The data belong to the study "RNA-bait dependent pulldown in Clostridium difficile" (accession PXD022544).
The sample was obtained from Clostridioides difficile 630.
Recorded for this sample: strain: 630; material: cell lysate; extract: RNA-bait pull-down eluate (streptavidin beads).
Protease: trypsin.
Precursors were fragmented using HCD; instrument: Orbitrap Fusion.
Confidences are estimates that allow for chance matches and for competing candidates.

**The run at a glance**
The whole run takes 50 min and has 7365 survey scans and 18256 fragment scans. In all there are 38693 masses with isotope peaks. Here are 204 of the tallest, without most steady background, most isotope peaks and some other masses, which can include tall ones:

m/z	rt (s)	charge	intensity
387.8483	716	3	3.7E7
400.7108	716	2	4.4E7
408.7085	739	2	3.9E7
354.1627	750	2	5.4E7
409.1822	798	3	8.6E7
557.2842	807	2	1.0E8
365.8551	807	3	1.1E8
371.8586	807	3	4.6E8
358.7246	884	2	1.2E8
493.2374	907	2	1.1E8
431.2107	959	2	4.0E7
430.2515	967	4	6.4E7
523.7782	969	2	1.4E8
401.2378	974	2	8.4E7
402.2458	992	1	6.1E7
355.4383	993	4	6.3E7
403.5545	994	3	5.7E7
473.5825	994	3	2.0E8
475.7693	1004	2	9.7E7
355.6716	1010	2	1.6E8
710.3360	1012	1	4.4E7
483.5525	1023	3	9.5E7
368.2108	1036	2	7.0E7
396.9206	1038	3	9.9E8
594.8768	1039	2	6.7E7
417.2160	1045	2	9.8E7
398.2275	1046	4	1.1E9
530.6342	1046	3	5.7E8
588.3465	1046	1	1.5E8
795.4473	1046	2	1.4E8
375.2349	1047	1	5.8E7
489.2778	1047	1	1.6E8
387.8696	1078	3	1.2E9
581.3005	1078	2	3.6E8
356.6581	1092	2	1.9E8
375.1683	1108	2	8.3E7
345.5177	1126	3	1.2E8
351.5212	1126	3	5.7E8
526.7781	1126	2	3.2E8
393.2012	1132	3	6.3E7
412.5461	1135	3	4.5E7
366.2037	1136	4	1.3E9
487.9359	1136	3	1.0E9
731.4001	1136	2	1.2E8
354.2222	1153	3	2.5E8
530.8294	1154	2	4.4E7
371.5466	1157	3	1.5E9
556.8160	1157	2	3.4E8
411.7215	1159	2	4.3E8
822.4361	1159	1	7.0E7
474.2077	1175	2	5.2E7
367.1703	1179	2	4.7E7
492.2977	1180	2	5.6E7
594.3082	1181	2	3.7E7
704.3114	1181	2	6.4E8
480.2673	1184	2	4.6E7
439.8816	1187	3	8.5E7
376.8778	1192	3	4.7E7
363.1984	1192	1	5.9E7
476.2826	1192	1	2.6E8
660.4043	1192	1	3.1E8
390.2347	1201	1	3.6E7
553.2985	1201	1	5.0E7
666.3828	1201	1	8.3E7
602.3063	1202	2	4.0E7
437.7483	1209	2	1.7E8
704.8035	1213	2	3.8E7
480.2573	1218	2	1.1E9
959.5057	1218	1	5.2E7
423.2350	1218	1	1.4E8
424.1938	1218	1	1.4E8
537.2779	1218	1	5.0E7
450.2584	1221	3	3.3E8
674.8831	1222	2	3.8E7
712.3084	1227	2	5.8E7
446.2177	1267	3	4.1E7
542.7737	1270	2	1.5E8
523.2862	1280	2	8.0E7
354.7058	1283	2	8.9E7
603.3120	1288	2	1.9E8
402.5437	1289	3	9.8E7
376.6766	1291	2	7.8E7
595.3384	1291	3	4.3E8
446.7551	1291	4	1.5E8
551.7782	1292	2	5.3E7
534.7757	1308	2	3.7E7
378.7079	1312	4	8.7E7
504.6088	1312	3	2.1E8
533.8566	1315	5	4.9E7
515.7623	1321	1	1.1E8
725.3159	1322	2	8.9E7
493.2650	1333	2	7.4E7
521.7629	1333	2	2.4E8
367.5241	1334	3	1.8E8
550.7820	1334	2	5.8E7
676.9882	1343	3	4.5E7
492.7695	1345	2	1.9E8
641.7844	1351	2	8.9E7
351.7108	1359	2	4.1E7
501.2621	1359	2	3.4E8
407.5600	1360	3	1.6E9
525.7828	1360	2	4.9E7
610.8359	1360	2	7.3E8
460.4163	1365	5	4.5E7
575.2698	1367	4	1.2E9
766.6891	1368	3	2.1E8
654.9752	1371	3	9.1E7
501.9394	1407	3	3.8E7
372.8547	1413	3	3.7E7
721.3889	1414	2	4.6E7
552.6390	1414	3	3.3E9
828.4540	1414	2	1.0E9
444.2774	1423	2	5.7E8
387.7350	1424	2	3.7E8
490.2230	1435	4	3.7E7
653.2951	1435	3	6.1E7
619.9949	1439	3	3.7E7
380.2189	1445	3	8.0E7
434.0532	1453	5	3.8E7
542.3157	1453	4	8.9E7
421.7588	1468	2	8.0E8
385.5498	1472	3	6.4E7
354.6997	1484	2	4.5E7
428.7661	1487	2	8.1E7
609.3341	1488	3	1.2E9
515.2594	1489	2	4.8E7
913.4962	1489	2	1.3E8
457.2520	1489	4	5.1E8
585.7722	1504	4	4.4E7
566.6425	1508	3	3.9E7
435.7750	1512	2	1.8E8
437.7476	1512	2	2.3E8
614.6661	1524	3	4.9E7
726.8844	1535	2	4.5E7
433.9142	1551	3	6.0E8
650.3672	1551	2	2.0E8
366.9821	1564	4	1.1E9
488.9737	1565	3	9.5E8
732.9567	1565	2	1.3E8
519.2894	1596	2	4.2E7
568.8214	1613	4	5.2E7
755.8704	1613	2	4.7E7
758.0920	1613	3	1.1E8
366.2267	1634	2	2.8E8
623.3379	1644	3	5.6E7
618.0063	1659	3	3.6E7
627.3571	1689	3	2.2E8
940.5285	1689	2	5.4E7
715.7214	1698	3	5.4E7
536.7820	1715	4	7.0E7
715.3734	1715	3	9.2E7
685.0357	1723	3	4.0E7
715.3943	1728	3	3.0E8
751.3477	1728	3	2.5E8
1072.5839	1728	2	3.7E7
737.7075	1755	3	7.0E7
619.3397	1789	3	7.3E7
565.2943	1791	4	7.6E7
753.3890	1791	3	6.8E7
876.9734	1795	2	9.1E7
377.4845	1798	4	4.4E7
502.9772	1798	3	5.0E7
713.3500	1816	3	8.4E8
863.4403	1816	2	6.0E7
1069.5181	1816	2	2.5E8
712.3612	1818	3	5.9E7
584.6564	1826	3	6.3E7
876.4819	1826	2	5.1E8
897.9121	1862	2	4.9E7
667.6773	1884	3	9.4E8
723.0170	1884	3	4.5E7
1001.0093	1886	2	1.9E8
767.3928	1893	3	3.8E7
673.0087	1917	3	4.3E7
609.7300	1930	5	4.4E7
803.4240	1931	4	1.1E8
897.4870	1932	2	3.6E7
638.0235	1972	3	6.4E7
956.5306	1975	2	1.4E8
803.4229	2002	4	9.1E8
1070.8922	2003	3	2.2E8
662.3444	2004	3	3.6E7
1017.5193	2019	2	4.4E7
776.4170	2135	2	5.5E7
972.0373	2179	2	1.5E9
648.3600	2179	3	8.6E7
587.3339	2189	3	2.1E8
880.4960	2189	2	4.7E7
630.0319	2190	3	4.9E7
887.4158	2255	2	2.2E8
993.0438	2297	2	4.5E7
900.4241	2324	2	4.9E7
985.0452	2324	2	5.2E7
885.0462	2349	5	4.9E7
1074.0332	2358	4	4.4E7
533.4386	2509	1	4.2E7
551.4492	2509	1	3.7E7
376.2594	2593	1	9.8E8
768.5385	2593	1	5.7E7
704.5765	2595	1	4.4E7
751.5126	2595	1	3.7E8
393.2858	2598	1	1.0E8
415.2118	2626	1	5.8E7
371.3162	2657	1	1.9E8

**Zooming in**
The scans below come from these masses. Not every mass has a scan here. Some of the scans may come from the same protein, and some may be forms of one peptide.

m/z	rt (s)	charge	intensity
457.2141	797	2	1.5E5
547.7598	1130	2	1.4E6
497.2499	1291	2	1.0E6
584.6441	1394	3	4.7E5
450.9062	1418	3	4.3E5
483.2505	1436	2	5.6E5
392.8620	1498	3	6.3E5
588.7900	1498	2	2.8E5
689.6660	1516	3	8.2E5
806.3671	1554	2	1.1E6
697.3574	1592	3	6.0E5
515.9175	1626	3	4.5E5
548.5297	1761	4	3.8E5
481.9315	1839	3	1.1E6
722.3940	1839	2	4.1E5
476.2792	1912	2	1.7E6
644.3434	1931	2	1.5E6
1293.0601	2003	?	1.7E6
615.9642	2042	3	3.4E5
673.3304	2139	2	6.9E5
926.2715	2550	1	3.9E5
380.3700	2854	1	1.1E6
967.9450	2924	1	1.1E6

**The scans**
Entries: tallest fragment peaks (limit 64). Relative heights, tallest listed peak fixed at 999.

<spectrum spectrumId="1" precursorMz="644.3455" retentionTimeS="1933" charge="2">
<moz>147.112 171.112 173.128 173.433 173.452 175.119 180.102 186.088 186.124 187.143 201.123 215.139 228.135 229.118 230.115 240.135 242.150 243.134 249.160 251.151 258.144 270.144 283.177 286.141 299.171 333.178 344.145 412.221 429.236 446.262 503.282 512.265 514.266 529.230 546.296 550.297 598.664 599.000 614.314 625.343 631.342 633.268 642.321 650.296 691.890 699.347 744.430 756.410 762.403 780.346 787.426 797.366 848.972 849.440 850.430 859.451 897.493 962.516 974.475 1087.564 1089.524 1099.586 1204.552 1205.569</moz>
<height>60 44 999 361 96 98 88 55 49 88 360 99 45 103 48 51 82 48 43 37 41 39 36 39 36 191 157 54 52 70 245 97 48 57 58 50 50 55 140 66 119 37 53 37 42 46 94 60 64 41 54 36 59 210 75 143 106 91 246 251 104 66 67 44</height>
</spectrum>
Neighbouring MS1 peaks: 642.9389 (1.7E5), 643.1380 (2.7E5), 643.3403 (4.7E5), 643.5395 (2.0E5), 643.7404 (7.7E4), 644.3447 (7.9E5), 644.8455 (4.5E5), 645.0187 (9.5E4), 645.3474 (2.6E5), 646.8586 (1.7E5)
Assignments: y(1) +K (147.112), y(3) +GE (333.178), y(4) +I (446.262), y(5) +G (503.282), y(6) +Q (631.342), y(7) +I (744.430), y(8) +D (859.451), y(9) +D (974.475), y(10) +L (1087.564), b(2) +SI (201.123), b(4) +LD (429.236), y(2)-H2O (258.144), y(6)-NH3 (614.314), a(2) (173.128), internal-GI (171.112), internal-QG (186.088), internal-GIG (228.135), internal-LD (229.118), internal-IQ (242.150), internal-IQG (299.171), internal-LDD (344.145)
Leading candidate: SILDDIQGIGEK
Assignment confidence: firm, 99%

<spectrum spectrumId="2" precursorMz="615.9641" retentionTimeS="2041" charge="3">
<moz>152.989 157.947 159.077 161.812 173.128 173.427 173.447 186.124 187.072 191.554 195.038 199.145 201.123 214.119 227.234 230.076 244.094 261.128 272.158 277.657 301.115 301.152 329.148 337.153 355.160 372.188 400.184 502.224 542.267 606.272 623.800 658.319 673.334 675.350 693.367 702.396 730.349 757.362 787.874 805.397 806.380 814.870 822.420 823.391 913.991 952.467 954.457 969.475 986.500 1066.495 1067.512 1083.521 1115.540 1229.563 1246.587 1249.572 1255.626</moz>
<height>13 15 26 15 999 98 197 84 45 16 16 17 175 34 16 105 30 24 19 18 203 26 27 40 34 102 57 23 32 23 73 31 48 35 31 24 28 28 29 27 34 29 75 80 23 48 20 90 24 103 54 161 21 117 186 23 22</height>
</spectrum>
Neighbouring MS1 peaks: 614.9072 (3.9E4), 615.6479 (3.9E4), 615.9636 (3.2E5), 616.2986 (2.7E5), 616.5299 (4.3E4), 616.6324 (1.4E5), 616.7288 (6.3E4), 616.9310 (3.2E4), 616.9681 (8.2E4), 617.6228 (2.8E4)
Assignments: y(5) (675.350), y(6) +F (822.420), y(7) +F (969.475), y(8) +N (1083.521), y(8) 2+ (542.267), y(9) +Y (1246.587), y(9) 2+ (623.800), y(10) 2+ +V (673.334), y(11) 2+ +N (730.349), y(12) 2+ +D (787.874), y(13) 2+ +A (823.391), b(2) +SI (201.123), b(3) +A (272.158), y(2)-H2O (244.094), y(4)-NH3 (502.224), y(5)-NH3 (658.319), y(6)-NH3 (805.397), y(7)-NH3 (952.467), y(8)-NH3 (1066.495), y(9)-NH3 (1229.563), y(13)-NH3 2+ (814.870), a(2) (173.128), internal-AD-CO (159.077), internal-NV-CO (186.124), internal-AD (187.072), internal-NV (214.119), internal-DN (230.076), internal-ADN (301.115), internal-DNV (329.148), internal-ADNV (400.184)
Leading candidate: SIADNVYNFFRKEEN
Assignment confidence: firm, 99%

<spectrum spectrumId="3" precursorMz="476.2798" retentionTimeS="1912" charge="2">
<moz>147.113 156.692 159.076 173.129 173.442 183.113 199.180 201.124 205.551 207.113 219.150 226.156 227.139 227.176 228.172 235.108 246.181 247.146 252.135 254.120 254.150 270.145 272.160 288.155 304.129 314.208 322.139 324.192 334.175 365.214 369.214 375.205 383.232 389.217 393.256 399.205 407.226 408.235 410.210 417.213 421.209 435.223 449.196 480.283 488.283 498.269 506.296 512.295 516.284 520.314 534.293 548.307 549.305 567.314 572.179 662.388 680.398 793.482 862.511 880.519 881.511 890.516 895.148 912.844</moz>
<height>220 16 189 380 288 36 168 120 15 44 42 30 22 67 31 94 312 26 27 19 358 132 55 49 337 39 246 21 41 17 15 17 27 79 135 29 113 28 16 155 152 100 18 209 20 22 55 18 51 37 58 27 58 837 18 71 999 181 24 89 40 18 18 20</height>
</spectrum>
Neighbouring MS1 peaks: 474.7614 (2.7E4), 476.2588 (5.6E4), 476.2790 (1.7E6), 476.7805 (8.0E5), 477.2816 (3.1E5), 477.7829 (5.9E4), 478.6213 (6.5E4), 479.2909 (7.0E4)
Assignments: y(1) +K (147.113), y(2) +V (246.181), y(4) +SF (480.283), y(5) +S (567.314), y(6) +L (680.398), y(7) +I (793.482), y(8) +S (880.519), b(2) +AS (159.076), b(3) +I (272.160), y(2)-H2O (228.172), y(5)-H2O (549.305), y(6)-H2O (662.388), y(8)-H2O (862.511), b(3)-H2O (254.150), internal-SI-CO (173.129), internal-SI-H2O (183.113), internal-IL-CO (199.180), internal-SI (201.124), internal-SF-CO (207.113), internal-FV-CO (219.150), internal-IL (227.176), internal-SF (235.108), internal-FV (247.146), internal-LSS-H2O (270.145), internal-LSS (288.155), internal-SSF-H2O (304.129), internal-SIL (314.208), internal-SSF (322.139), internal-SFV (334.175), internal-SSFV (421.209), internal-LSSF (435.223)
Leading candidate: ASILSSFVK
Assignment confidence: firm, 99%

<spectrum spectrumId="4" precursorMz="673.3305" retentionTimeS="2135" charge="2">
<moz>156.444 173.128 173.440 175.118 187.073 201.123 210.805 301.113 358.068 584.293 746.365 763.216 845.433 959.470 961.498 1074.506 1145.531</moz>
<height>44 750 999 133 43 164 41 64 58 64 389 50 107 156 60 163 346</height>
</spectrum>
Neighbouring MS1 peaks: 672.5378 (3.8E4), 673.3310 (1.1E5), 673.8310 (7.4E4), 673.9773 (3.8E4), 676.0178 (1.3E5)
Assignments: y(1) +R (175.118), y(5) (746.365), y(6) +V (845.433), y(7) +N (959.470), y(8) +D (1074.506), y(9) +A (1145.531), b(2) +SI (201.123), a(2) (173.128), internal-AD (187.073), internal-ADN (301.113)
Leading candidate: SIADNVYNFFR
Assignment confidence: firm, 99%

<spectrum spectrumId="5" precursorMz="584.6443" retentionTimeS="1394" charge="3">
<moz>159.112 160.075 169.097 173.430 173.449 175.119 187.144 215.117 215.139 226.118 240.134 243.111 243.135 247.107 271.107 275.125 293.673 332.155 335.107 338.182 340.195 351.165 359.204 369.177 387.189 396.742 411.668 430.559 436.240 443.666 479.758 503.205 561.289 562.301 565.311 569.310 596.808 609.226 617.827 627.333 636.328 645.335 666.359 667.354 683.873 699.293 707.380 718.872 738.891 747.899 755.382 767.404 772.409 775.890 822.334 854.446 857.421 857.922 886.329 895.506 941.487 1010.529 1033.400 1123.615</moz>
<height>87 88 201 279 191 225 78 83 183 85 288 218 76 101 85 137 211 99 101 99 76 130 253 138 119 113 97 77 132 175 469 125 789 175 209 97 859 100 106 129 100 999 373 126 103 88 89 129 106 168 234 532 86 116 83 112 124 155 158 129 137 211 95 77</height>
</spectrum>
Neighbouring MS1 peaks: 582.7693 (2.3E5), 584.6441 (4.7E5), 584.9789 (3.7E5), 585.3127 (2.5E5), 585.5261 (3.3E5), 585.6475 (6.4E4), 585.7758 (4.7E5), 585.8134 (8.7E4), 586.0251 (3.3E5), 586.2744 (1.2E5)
Assignments: y(1) +R (175.119), y(2) +Y (338.182), y(4) +NL (565.311), y(5) +T (666.359), y(6) +T (767.404), y(7) +K (895.506), y(8) +D (1010.529), y(9) +L (1123.615), y(12) 2+ +EIE (747.899), b(3) +EKE (387.189), b(7) (857.421), y(10)-H2O 2+ (617.827), y(12)-H2O 2+ (738.891), b(2)-H2O (240.134), b(3)-H2O (369.177)
Leading candidate: EKEIELDKTTNLYR
Assignment confidence: firm, 99%

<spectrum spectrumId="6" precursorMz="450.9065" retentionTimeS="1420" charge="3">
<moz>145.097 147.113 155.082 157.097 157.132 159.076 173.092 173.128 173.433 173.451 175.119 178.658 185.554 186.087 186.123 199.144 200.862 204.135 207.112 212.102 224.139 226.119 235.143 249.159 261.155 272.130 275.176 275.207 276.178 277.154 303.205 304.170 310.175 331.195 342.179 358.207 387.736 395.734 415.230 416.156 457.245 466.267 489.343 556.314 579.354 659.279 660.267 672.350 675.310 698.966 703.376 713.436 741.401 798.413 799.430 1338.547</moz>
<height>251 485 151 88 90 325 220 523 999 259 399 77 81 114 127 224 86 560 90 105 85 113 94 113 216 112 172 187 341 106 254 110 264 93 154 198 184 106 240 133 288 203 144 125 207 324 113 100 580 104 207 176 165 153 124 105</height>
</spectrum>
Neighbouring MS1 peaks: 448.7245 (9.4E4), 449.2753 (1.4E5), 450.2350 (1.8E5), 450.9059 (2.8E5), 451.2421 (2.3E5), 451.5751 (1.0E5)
Assignments: y(1) +K (147.113), y(2) +G (204.135), y(3) +V (303.205), y(4) +Y (466.267), y(5) +I (579.354), b(5) (659.279), y(2)-H2O (186.123), b(2)-H2O (226.119)
Leading candidate: DKYDHIIYVGK
Assignment confidence: good, 95%

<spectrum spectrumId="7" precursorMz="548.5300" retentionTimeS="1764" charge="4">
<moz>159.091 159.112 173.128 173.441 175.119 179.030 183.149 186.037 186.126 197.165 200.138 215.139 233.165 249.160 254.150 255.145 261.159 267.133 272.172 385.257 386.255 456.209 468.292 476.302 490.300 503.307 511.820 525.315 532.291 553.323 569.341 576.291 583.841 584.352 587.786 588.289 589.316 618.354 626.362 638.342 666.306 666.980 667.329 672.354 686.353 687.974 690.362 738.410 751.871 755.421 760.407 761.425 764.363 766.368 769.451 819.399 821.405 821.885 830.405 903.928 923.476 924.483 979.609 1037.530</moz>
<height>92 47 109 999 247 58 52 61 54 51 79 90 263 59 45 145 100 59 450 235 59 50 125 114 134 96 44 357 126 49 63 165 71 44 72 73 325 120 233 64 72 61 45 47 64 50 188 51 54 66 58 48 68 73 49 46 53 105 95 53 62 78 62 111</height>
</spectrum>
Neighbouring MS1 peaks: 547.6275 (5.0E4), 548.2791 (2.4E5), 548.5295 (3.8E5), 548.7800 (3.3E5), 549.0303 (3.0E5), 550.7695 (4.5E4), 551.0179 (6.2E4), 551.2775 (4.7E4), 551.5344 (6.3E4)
Assignments: y(1) +R (175.119), y(4) +TYH (576.291), y(6) +AI (760.407), y(7) +Y (923.476), y(8) +N (1037.530), y(9) 2+ +H (587.786), y(12) 2+ +EEV (766.368), y(13) 2+ +Q (830.405), b(2) +FI (261.159), b(13) 2+ (751.871), y(5)-NH3 (672.354), y(13)-H2O 2+ (821.405), y(13)-NH3 2+ (821.885), a(2) (233.165), y(9) 2+ 13C (588.289)
Leading candidate: FIASIQEEVHNYAITYHR
Assignment confidence: firm, 99%

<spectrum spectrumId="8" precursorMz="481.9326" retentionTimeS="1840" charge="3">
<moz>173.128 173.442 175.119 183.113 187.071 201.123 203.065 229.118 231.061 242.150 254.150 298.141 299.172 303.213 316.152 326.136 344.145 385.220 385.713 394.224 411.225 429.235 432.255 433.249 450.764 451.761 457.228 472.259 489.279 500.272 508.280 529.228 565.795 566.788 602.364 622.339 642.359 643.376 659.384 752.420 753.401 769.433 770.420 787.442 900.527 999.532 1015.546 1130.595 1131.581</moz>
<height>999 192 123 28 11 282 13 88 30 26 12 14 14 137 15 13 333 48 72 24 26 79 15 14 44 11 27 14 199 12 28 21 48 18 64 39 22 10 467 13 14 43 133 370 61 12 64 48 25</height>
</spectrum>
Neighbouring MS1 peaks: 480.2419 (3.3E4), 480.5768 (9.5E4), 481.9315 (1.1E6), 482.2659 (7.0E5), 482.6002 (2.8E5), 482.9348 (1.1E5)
Against scan 1, this peptide measures about 156.10 Da heavier. Recurring here: scan 1's b(2) and b(4). Moved by the same mass: that scan's y(1) to 303.213 (y(2) here), y(3) to 489.279 (y(4) here), y(4) to 602.364 (y(5) here), y(5) to 659.384 (y(6) here), y(6) to 787.442 (y(7) here).
Assignments: y(1) +R (175.119), y(2) +K (303.213), y(3) +E (432.255), y(4) +G (489.279), y(5) +I (602.364), y(6) +G (659.384), y(7) +Q (787.442), y(7) 2+ (394.224), y(8) +I (900.527), y(8) 2+ (450.764), y(9) +D (1015.546), y(9) 2+ (508.280), y(10) 2+ +D (565.795), y(11) 2+ +L (622.339), b(2) +SI (201.123), b(4) +LD (429.235), y(6)-NH3 (642.359), y(7)-H2O (769.433), y(7)-NH3 (770.420), y(7)-H2O 2+ (385.220), y(7)-NH3 2+ (385.713), b(2)-H2O (183.113), b(4)-H2O (411.225), a(2) (173.128), internal-GE (187.071), internal-DD-CO (203.065), internal-LD (229.118), internal-DD (231.061), internal-IQ (242.150), internal-IQG (299.172), internal-LDD (344.145), internal-ILDD (457.228)
Leading candidate: SILDDIQGIGEKR
Assignment confidence: firm, 99%

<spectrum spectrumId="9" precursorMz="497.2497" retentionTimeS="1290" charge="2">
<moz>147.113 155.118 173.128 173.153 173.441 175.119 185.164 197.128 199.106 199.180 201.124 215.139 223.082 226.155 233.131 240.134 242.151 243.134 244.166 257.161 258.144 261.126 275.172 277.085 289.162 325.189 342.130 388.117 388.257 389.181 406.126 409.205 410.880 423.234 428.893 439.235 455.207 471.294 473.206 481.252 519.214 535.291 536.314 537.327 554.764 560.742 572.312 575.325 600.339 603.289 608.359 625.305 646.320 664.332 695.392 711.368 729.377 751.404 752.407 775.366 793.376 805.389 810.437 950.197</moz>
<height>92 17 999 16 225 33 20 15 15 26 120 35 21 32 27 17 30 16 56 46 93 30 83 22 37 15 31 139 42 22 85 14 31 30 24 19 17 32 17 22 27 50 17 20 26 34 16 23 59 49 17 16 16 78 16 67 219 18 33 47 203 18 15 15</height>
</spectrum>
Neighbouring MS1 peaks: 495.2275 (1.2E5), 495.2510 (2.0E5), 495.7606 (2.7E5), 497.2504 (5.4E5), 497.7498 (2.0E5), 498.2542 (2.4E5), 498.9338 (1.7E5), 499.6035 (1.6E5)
Assignments: y(1) +K (147.113), y(2) +Q (275.172), y(3) +I (388.257), y(4) +M(+15.99) (535.291), y(5) +E (664.332), y(6) +E (793.376), b(2) +SL (201.124), y(2)-H2O (257.161), y(2)-NH3 (258.144), y(4)-CH4SO (471.294), y(5)-CH4SO (600.339), y(5)-H2O (646.320), y(6)-CH4SO (729.377), y(6)-H2O (775.366), a(2) (173.128), internal-LE-CO (215.139), internal-M(+15.99)I-CO (233.131), internal-IQ (242.151), internal-LE (243.134), internal-M(+15.99)I (261.126), internal-EM(+15.99) (277.085), internal-EEM(+15.99)-H2O (388.117), internal-EEM(+15.99) (406.126), internal-LEEM(+15.99) (519.214)
Leading candidate: SLEEM(+15.99)IQK
Assignment confidence: firm, 98%

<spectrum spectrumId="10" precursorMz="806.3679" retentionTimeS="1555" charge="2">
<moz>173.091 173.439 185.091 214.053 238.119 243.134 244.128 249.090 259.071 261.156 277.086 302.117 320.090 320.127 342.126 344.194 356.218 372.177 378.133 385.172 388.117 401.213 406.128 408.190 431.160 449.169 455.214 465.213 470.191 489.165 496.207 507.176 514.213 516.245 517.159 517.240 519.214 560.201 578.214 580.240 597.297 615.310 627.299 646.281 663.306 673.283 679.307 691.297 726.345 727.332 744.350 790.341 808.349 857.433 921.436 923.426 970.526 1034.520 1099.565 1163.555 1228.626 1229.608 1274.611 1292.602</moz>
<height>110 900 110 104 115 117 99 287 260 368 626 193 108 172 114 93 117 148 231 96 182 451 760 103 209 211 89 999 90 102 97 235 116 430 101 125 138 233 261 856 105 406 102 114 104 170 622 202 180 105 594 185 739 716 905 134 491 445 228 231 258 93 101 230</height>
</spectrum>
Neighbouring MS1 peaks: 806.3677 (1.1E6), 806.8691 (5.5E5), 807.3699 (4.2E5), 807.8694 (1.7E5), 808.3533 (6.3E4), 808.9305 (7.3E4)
Assignments: y(2) +NK (261.156), y(3) +M(+15.99) (408.190), y(4) +G (465.213), y(5) +D (580.240), y(6) +V (679.307), y(7) +E (808.349), y(8) +L (921.436), y(9) +L (1034.520), y(10) +E (1163.555), y(11) +E (1292.602), b(2) +AT (173.091), b(3) +M(+15.99) (320.127), b(4) +E (449.169), b(5) +E (578.214), b(6) +L (691.297), y(2)-NH3 (244.128), y(3)-CH4SO (344.194), y(4)-CH4SO (401.213), y(5)-CH4SO (516.245), y(6)-CH4SO (615.310), y(7)-CH4SO (744.350), y(7)-H2O (790.341), y(8)-CH4SO (857.433), y(9)-CH4SO (970.526), y(10)-CH4SO (1099.565), b(3)-H2O (302.117), b(4)-CH4SO (385.172), b(4)-H2O (431.160), b(5)-CH4SO (514.213), b(5)-H2O (560.201), b(6)-CH4SO (627.299), b(6)-H2O (673.283), a(6) (663.306), internal-EL (243.134), internal-TM(+15.99) (249.090), internal-M(+15.99)E (277.086), internal-DGM(+15.99) (320.090), internal-ELL (356.218), internal-EEL (372.177), internal-TM(+15.99)E (378.133), internal-M(+15.99)EE-H2O (388.117), internal-M(+15.99)EE (406.128), internal-TM(+15.99)EE (507.176), internal-M(+15.99)EEL (519.214)
Leading candidate: ATM(+15.99)EELLEVDGM(+15.99)NK
Assignment confidence: firm, 99%

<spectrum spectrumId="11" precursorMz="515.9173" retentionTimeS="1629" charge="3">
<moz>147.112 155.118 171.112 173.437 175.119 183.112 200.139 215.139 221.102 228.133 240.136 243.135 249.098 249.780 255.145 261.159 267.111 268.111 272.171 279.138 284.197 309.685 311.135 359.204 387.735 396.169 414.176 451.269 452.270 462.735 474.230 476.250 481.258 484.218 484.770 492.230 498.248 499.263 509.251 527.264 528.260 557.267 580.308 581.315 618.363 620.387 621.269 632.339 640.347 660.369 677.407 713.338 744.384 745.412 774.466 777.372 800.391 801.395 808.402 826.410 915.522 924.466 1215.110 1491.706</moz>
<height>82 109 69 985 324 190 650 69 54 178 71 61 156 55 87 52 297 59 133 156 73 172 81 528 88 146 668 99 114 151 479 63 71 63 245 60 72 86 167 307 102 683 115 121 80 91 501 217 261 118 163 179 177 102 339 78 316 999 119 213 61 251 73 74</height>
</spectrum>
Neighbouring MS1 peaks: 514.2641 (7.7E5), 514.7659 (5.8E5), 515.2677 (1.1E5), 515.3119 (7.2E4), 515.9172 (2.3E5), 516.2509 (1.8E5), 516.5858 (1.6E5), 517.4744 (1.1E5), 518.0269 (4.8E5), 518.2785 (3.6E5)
Assignments: y(1) +R (175.119), y(2) +P (272.171), y(3) +S (359.204), y(4) +D (474.230), y(5) +M(+15.99) (621.269), y(5) 2+ (311.135), b(2) +EH (267.111), b(3) +F (414.176), b(4) +I (527.264), b(5) +L (640.347), b(7) +EG (826.410), y(2)-NH3 (255.145), y(5)-CH4SO (557.267), y(5)-CH4SO 2+ (279.138), b(2)-H2O (249.098), b(3)-H2O (396.169), b(4)-H2O (509.251), b(7)-H2O (808.402), a(4) (499.263)
Leading candidate: EHFILEGVM(+15.99)DSPR
Assignment confidence: firm, 99%

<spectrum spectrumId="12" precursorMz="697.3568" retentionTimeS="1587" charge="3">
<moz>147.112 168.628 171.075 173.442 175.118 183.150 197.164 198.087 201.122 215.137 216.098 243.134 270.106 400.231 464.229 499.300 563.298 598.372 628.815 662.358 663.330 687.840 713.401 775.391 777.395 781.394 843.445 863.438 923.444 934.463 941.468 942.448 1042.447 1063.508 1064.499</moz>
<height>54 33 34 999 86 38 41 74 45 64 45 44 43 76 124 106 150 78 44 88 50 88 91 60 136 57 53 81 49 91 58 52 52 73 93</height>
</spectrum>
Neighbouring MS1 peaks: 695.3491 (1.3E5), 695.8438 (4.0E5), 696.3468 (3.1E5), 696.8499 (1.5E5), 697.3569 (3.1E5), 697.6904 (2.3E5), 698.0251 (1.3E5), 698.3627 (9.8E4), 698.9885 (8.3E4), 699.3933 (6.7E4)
Assignments: y(1) +R (175.118), y(4) +AM(+15.99)A (464.229), y(5) +V (563.298), y(6) +V (662.358), y(7) +D (777.395), b(8) (843.445), y(4)-CH4SO (400.231), y(5)-CH4SO (499.300), b(9)-NH3 (941.468)
Leading candidate: QKIDATVSDLNQDVVAM(+15.99)AR
Assignment confidence: good, 90%

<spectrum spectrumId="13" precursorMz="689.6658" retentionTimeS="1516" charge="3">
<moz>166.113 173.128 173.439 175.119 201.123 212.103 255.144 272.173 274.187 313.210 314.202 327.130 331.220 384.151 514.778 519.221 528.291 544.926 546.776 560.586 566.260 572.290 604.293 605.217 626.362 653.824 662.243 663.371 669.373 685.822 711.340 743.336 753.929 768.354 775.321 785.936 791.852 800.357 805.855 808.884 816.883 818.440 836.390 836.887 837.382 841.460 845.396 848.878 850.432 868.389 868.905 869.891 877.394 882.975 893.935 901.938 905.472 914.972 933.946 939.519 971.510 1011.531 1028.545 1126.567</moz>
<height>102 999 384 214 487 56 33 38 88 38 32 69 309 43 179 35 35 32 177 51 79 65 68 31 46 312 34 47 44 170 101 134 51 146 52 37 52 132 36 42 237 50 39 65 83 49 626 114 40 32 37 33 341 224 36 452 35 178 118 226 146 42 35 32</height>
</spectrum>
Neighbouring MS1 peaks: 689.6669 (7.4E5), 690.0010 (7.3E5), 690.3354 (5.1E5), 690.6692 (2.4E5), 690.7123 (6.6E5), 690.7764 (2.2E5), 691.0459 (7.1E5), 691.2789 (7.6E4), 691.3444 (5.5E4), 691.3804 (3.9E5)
Assignments: y(1) +R (175.119), y(2) +R (331.220), y(2) 2+ (166.113), y(9) 2+ (546.776), y(10) 2+ +D (604.293), y(11) 2+ +Y (685.822), y(12) 2+ +D (743.336), y(13) 2+ +N (800.357), y(14) 2+ +P (848.878), y(15) 2+ +G (877.394), b(2) +TV (201.123), y(2)-H2O (313.210), y(4)-NH3 (528.291), y(7)-NH3 (841.460), y(9)-CH4SO (1028.545), y(9)-CH4SO 2+ (514.778), y(10)-CH4SO 2+ (572.290), y(11)-CH4SO 2+ (653.824), y(12)-CH4SO 2+ (711.340), y(13)-CH4SO 2+ (768.354), y(14)-CH4SO 2+ (816.883), y(15)-CH4SO 2+ (845.396), y(15)-H2O 2+ (868.389), a(2) (173.128), internal-PN (212.103), internal-PND (327.130), internal-GPND (384.151), internal-PNDYD (605.217)
Leading candidate: TVIGPNDYDSM(+15.99)AEIVDRR
Assignment confidence: firm, 99%

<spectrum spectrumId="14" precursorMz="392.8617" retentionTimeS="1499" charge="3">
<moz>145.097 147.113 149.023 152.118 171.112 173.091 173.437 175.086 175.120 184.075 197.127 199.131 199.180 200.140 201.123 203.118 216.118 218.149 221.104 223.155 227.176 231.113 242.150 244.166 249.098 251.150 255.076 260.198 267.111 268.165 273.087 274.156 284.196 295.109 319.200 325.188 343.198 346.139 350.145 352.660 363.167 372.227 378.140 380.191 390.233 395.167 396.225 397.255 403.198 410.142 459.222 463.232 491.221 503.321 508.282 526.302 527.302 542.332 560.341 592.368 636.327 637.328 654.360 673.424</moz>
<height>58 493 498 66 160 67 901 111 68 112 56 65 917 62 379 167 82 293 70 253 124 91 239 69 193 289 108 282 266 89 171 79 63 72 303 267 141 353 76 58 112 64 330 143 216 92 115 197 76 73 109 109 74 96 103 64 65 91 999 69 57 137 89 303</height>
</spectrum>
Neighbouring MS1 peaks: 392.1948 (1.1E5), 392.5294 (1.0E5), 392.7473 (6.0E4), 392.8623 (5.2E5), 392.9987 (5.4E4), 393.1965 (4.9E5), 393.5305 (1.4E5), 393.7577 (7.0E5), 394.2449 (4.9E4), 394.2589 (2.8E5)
Assignments: y(1) +K (147.113), y(2) +L (260.198), y(3) +H (397.255), y(3) 2+ (199.131), y(4) +E (526.302), y(5) +Q (654.360), b(2) +M(+15.99)F (295.109), b(3) +D (410.142), y(4)-H2O (508.282), y(5)-NH3 (637.328), b(2)-CH4SO (231.113), b(3)-CH4SO (346.139), b(4)-CH4SO (459.222)
Leading candidate: M(+15.99)FDIQEHLK
Assignment confidence: good, 90%

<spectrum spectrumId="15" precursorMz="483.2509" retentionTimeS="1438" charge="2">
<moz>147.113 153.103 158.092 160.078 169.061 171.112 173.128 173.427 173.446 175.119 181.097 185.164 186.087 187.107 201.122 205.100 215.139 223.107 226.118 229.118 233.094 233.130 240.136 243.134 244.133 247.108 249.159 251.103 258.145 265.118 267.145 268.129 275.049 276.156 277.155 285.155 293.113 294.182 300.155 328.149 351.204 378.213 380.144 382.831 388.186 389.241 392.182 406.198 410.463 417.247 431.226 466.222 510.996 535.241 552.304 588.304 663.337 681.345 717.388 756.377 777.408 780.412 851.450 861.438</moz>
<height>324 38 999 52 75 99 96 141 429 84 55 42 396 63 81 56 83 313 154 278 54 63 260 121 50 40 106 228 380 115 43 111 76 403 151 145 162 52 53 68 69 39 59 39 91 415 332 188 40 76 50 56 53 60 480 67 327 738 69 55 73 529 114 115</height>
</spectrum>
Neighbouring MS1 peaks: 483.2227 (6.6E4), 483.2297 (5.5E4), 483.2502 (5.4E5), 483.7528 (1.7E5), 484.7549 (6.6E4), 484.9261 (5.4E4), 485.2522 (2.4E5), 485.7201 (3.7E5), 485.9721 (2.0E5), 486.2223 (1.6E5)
Assignments: y(1) +K (147.113), y(2) +E (276.156), y(3) +L (389.241), y(4) +Y (552.304), y(5) +E (681.345), y(6) +V (780.412), y(7) +A (851.450), b(2) +NA (186.087), b(3) +V (285.155), y(2)-H2O (258.145), y(5)-H2O (663.337), b(2)-NH3 (169.061), b(3)-H2O (267.145), b(3)-NH3 (268.129), a(2) (158.092), internal-AV (171.112), internal-VE-CO (201.122), internal-LE-CO (215.139), internal-VE (229.118), internal-LE (243.134), internal-YL-CO (249.159), internal-EY-CO (265.118), internal-YL (277.155), internal-EY (293.113), internal-AVE (300.155), internal-EYL-H2O (388.186), internal-VEY (392.182), internal-EYL (406.198), internal-EYLE (535.241)
Leading candidate: NAVEYLEK
Assignment confidence: firm, 99%

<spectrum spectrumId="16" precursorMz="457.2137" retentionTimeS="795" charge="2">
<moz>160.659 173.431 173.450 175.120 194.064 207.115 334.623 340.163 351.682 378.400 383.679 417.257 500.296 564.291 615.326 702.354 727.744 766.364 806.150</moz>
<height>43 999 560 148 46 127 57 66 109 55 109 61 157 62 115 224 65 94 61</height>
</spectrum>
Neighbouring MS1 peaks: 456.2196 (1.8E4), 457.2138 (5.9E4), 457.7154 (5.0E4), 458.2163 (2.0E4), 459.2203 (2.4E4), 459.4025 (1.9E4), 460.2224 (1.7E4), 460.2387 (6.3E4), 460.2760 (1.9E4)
Assignments: y(1) +R (175.120), y(3) +NK (417.257), y(4) +M(+15.99) (564.291), y(5) 2+ +D (340.163), y(6) 2+ +S (383.679), y(4)-CH4SO (500.296), y(6)-CH4SO (702.354), y(6)-CH4SO 2+ (351.682), a(2) (207.115)
Leading candidate: FSDM(+15.99)NKR
Assignment confidence: firm, 98%

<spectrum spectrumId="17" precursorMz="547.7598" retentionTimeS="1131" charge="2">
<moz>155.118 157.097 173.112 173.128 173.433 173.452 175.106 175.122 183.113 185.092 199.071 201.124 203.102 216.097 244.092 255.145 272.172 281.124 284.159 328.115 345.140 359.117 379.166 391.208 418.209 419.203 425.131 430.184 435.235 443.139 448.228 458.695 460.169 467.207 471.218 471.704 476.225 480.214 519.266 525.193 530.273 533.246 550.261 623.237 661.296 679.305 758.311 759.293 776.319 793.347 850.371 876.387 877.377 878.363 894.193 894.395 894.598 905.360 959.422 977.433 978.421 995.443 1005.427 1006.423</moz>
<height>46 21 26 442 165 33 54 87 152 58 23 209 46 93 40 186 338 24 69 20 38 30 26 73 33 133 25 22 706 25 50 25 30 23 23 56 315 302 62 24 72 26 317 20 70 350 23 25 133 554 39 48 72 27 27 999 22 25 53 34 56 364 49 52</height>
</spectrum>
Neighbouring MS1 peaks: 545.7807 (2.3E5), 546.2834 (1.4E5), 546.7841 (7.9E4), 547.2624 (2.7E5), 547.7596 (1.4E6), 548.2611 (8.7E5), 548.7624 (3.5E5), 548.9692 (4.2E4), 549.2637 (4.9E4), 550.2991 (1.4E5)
Assignments: y(1) +R (175.122), y(2) +P (272.172), y(3) +Y (435.235), y(4) +D (550.261), y(5) +E (679.305), y(6) +N (793.347), y(7) +T (894.395), y(8) +T (995.443), b(2) +VT (201.124), y(2)-NH3 (255.145), y(3)-NH3 (418.209), y(5)-H2O (661.296), y(6)-NH3 (776.319), y(7)-H2O (876.387), y(8)-H2O (977.433), y(8)-NH3 (978.421), b(2)-H2O (183.113), b(3)-H2O (284.159), a(2) (173.128), internal-TT-CO (175.106), internal-TT-H2O (185.092), internal-TT (203.102), internal-TN (216.097), internal-NE (244.092), internal-TNE (345.140), internal-NED (359.117), internal-TNED (460.169)
Leading candidate: VTTNEDYPR
Assignment confidence: firm, 99%

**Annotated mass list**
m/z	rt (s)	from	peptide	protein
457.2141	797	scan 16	FSDM(+15.99)NKR	uvrC
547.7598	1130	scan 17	VTTNEDYPR	uvrC
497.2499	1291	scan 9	SLEEM(+15.99)IQK	uvrC
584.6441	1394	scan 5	EKEIELDKTTNLYR	uvrC
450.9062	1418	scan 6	DKYDHIIYVGK	uvrC
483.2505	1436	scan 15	NAVEYLEK	uvrC
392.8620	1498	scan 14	M(+15.99)FDIQEHLK	uvrC
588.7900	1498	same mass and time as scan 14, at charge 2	M(+15.99)FDIQEHLK	uvrC
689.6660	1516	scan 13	TVIGPNDYDSM(+15.99)AEIVDRR	uvrC
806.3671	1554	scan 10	ATM(+15.99)EELLEVDGM(+15.99)NK	uvrC
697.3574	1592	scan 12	QKIDATVSDLNQDVVAM(+15.99)AR	uvrC
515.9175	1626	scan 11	EHFILEGVM(+15.99)DSPR	uvrC
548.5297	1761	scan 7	FIASIQEEVHNYAITYHR	uvrC
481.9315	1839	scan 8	SILDDIQGIGEKR	uvrC
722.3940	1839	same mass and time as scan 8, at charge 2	SILDDIQGIGEKR	uvrC
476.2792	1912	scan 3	ASILSSFVK	uvrC
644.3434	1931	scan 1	SILDDIQGIGEK	uvrC
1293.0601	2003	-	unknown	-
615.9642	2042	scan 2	SIADNVYNFFRKEEN	uvrC
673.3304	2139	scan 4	SIADNVYNFFR	uvrC
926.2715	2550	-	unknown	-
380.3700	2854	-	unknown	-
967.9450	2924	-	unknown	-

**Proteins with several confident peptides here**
- Scans 1, 2, 3, 4, 5, 6, 7, 8, 9, 10, 11, 12, 13, 14, 15, 16 and 17: 17 peptides of UvrABC system protein C (uvrC, Q180Q8). These scans cover residues 1-9, 22-32, 105-113, 236-262, 283-304, 361-375, 437-454, 507-538, 548-560 and 577-605 of its 605 residues.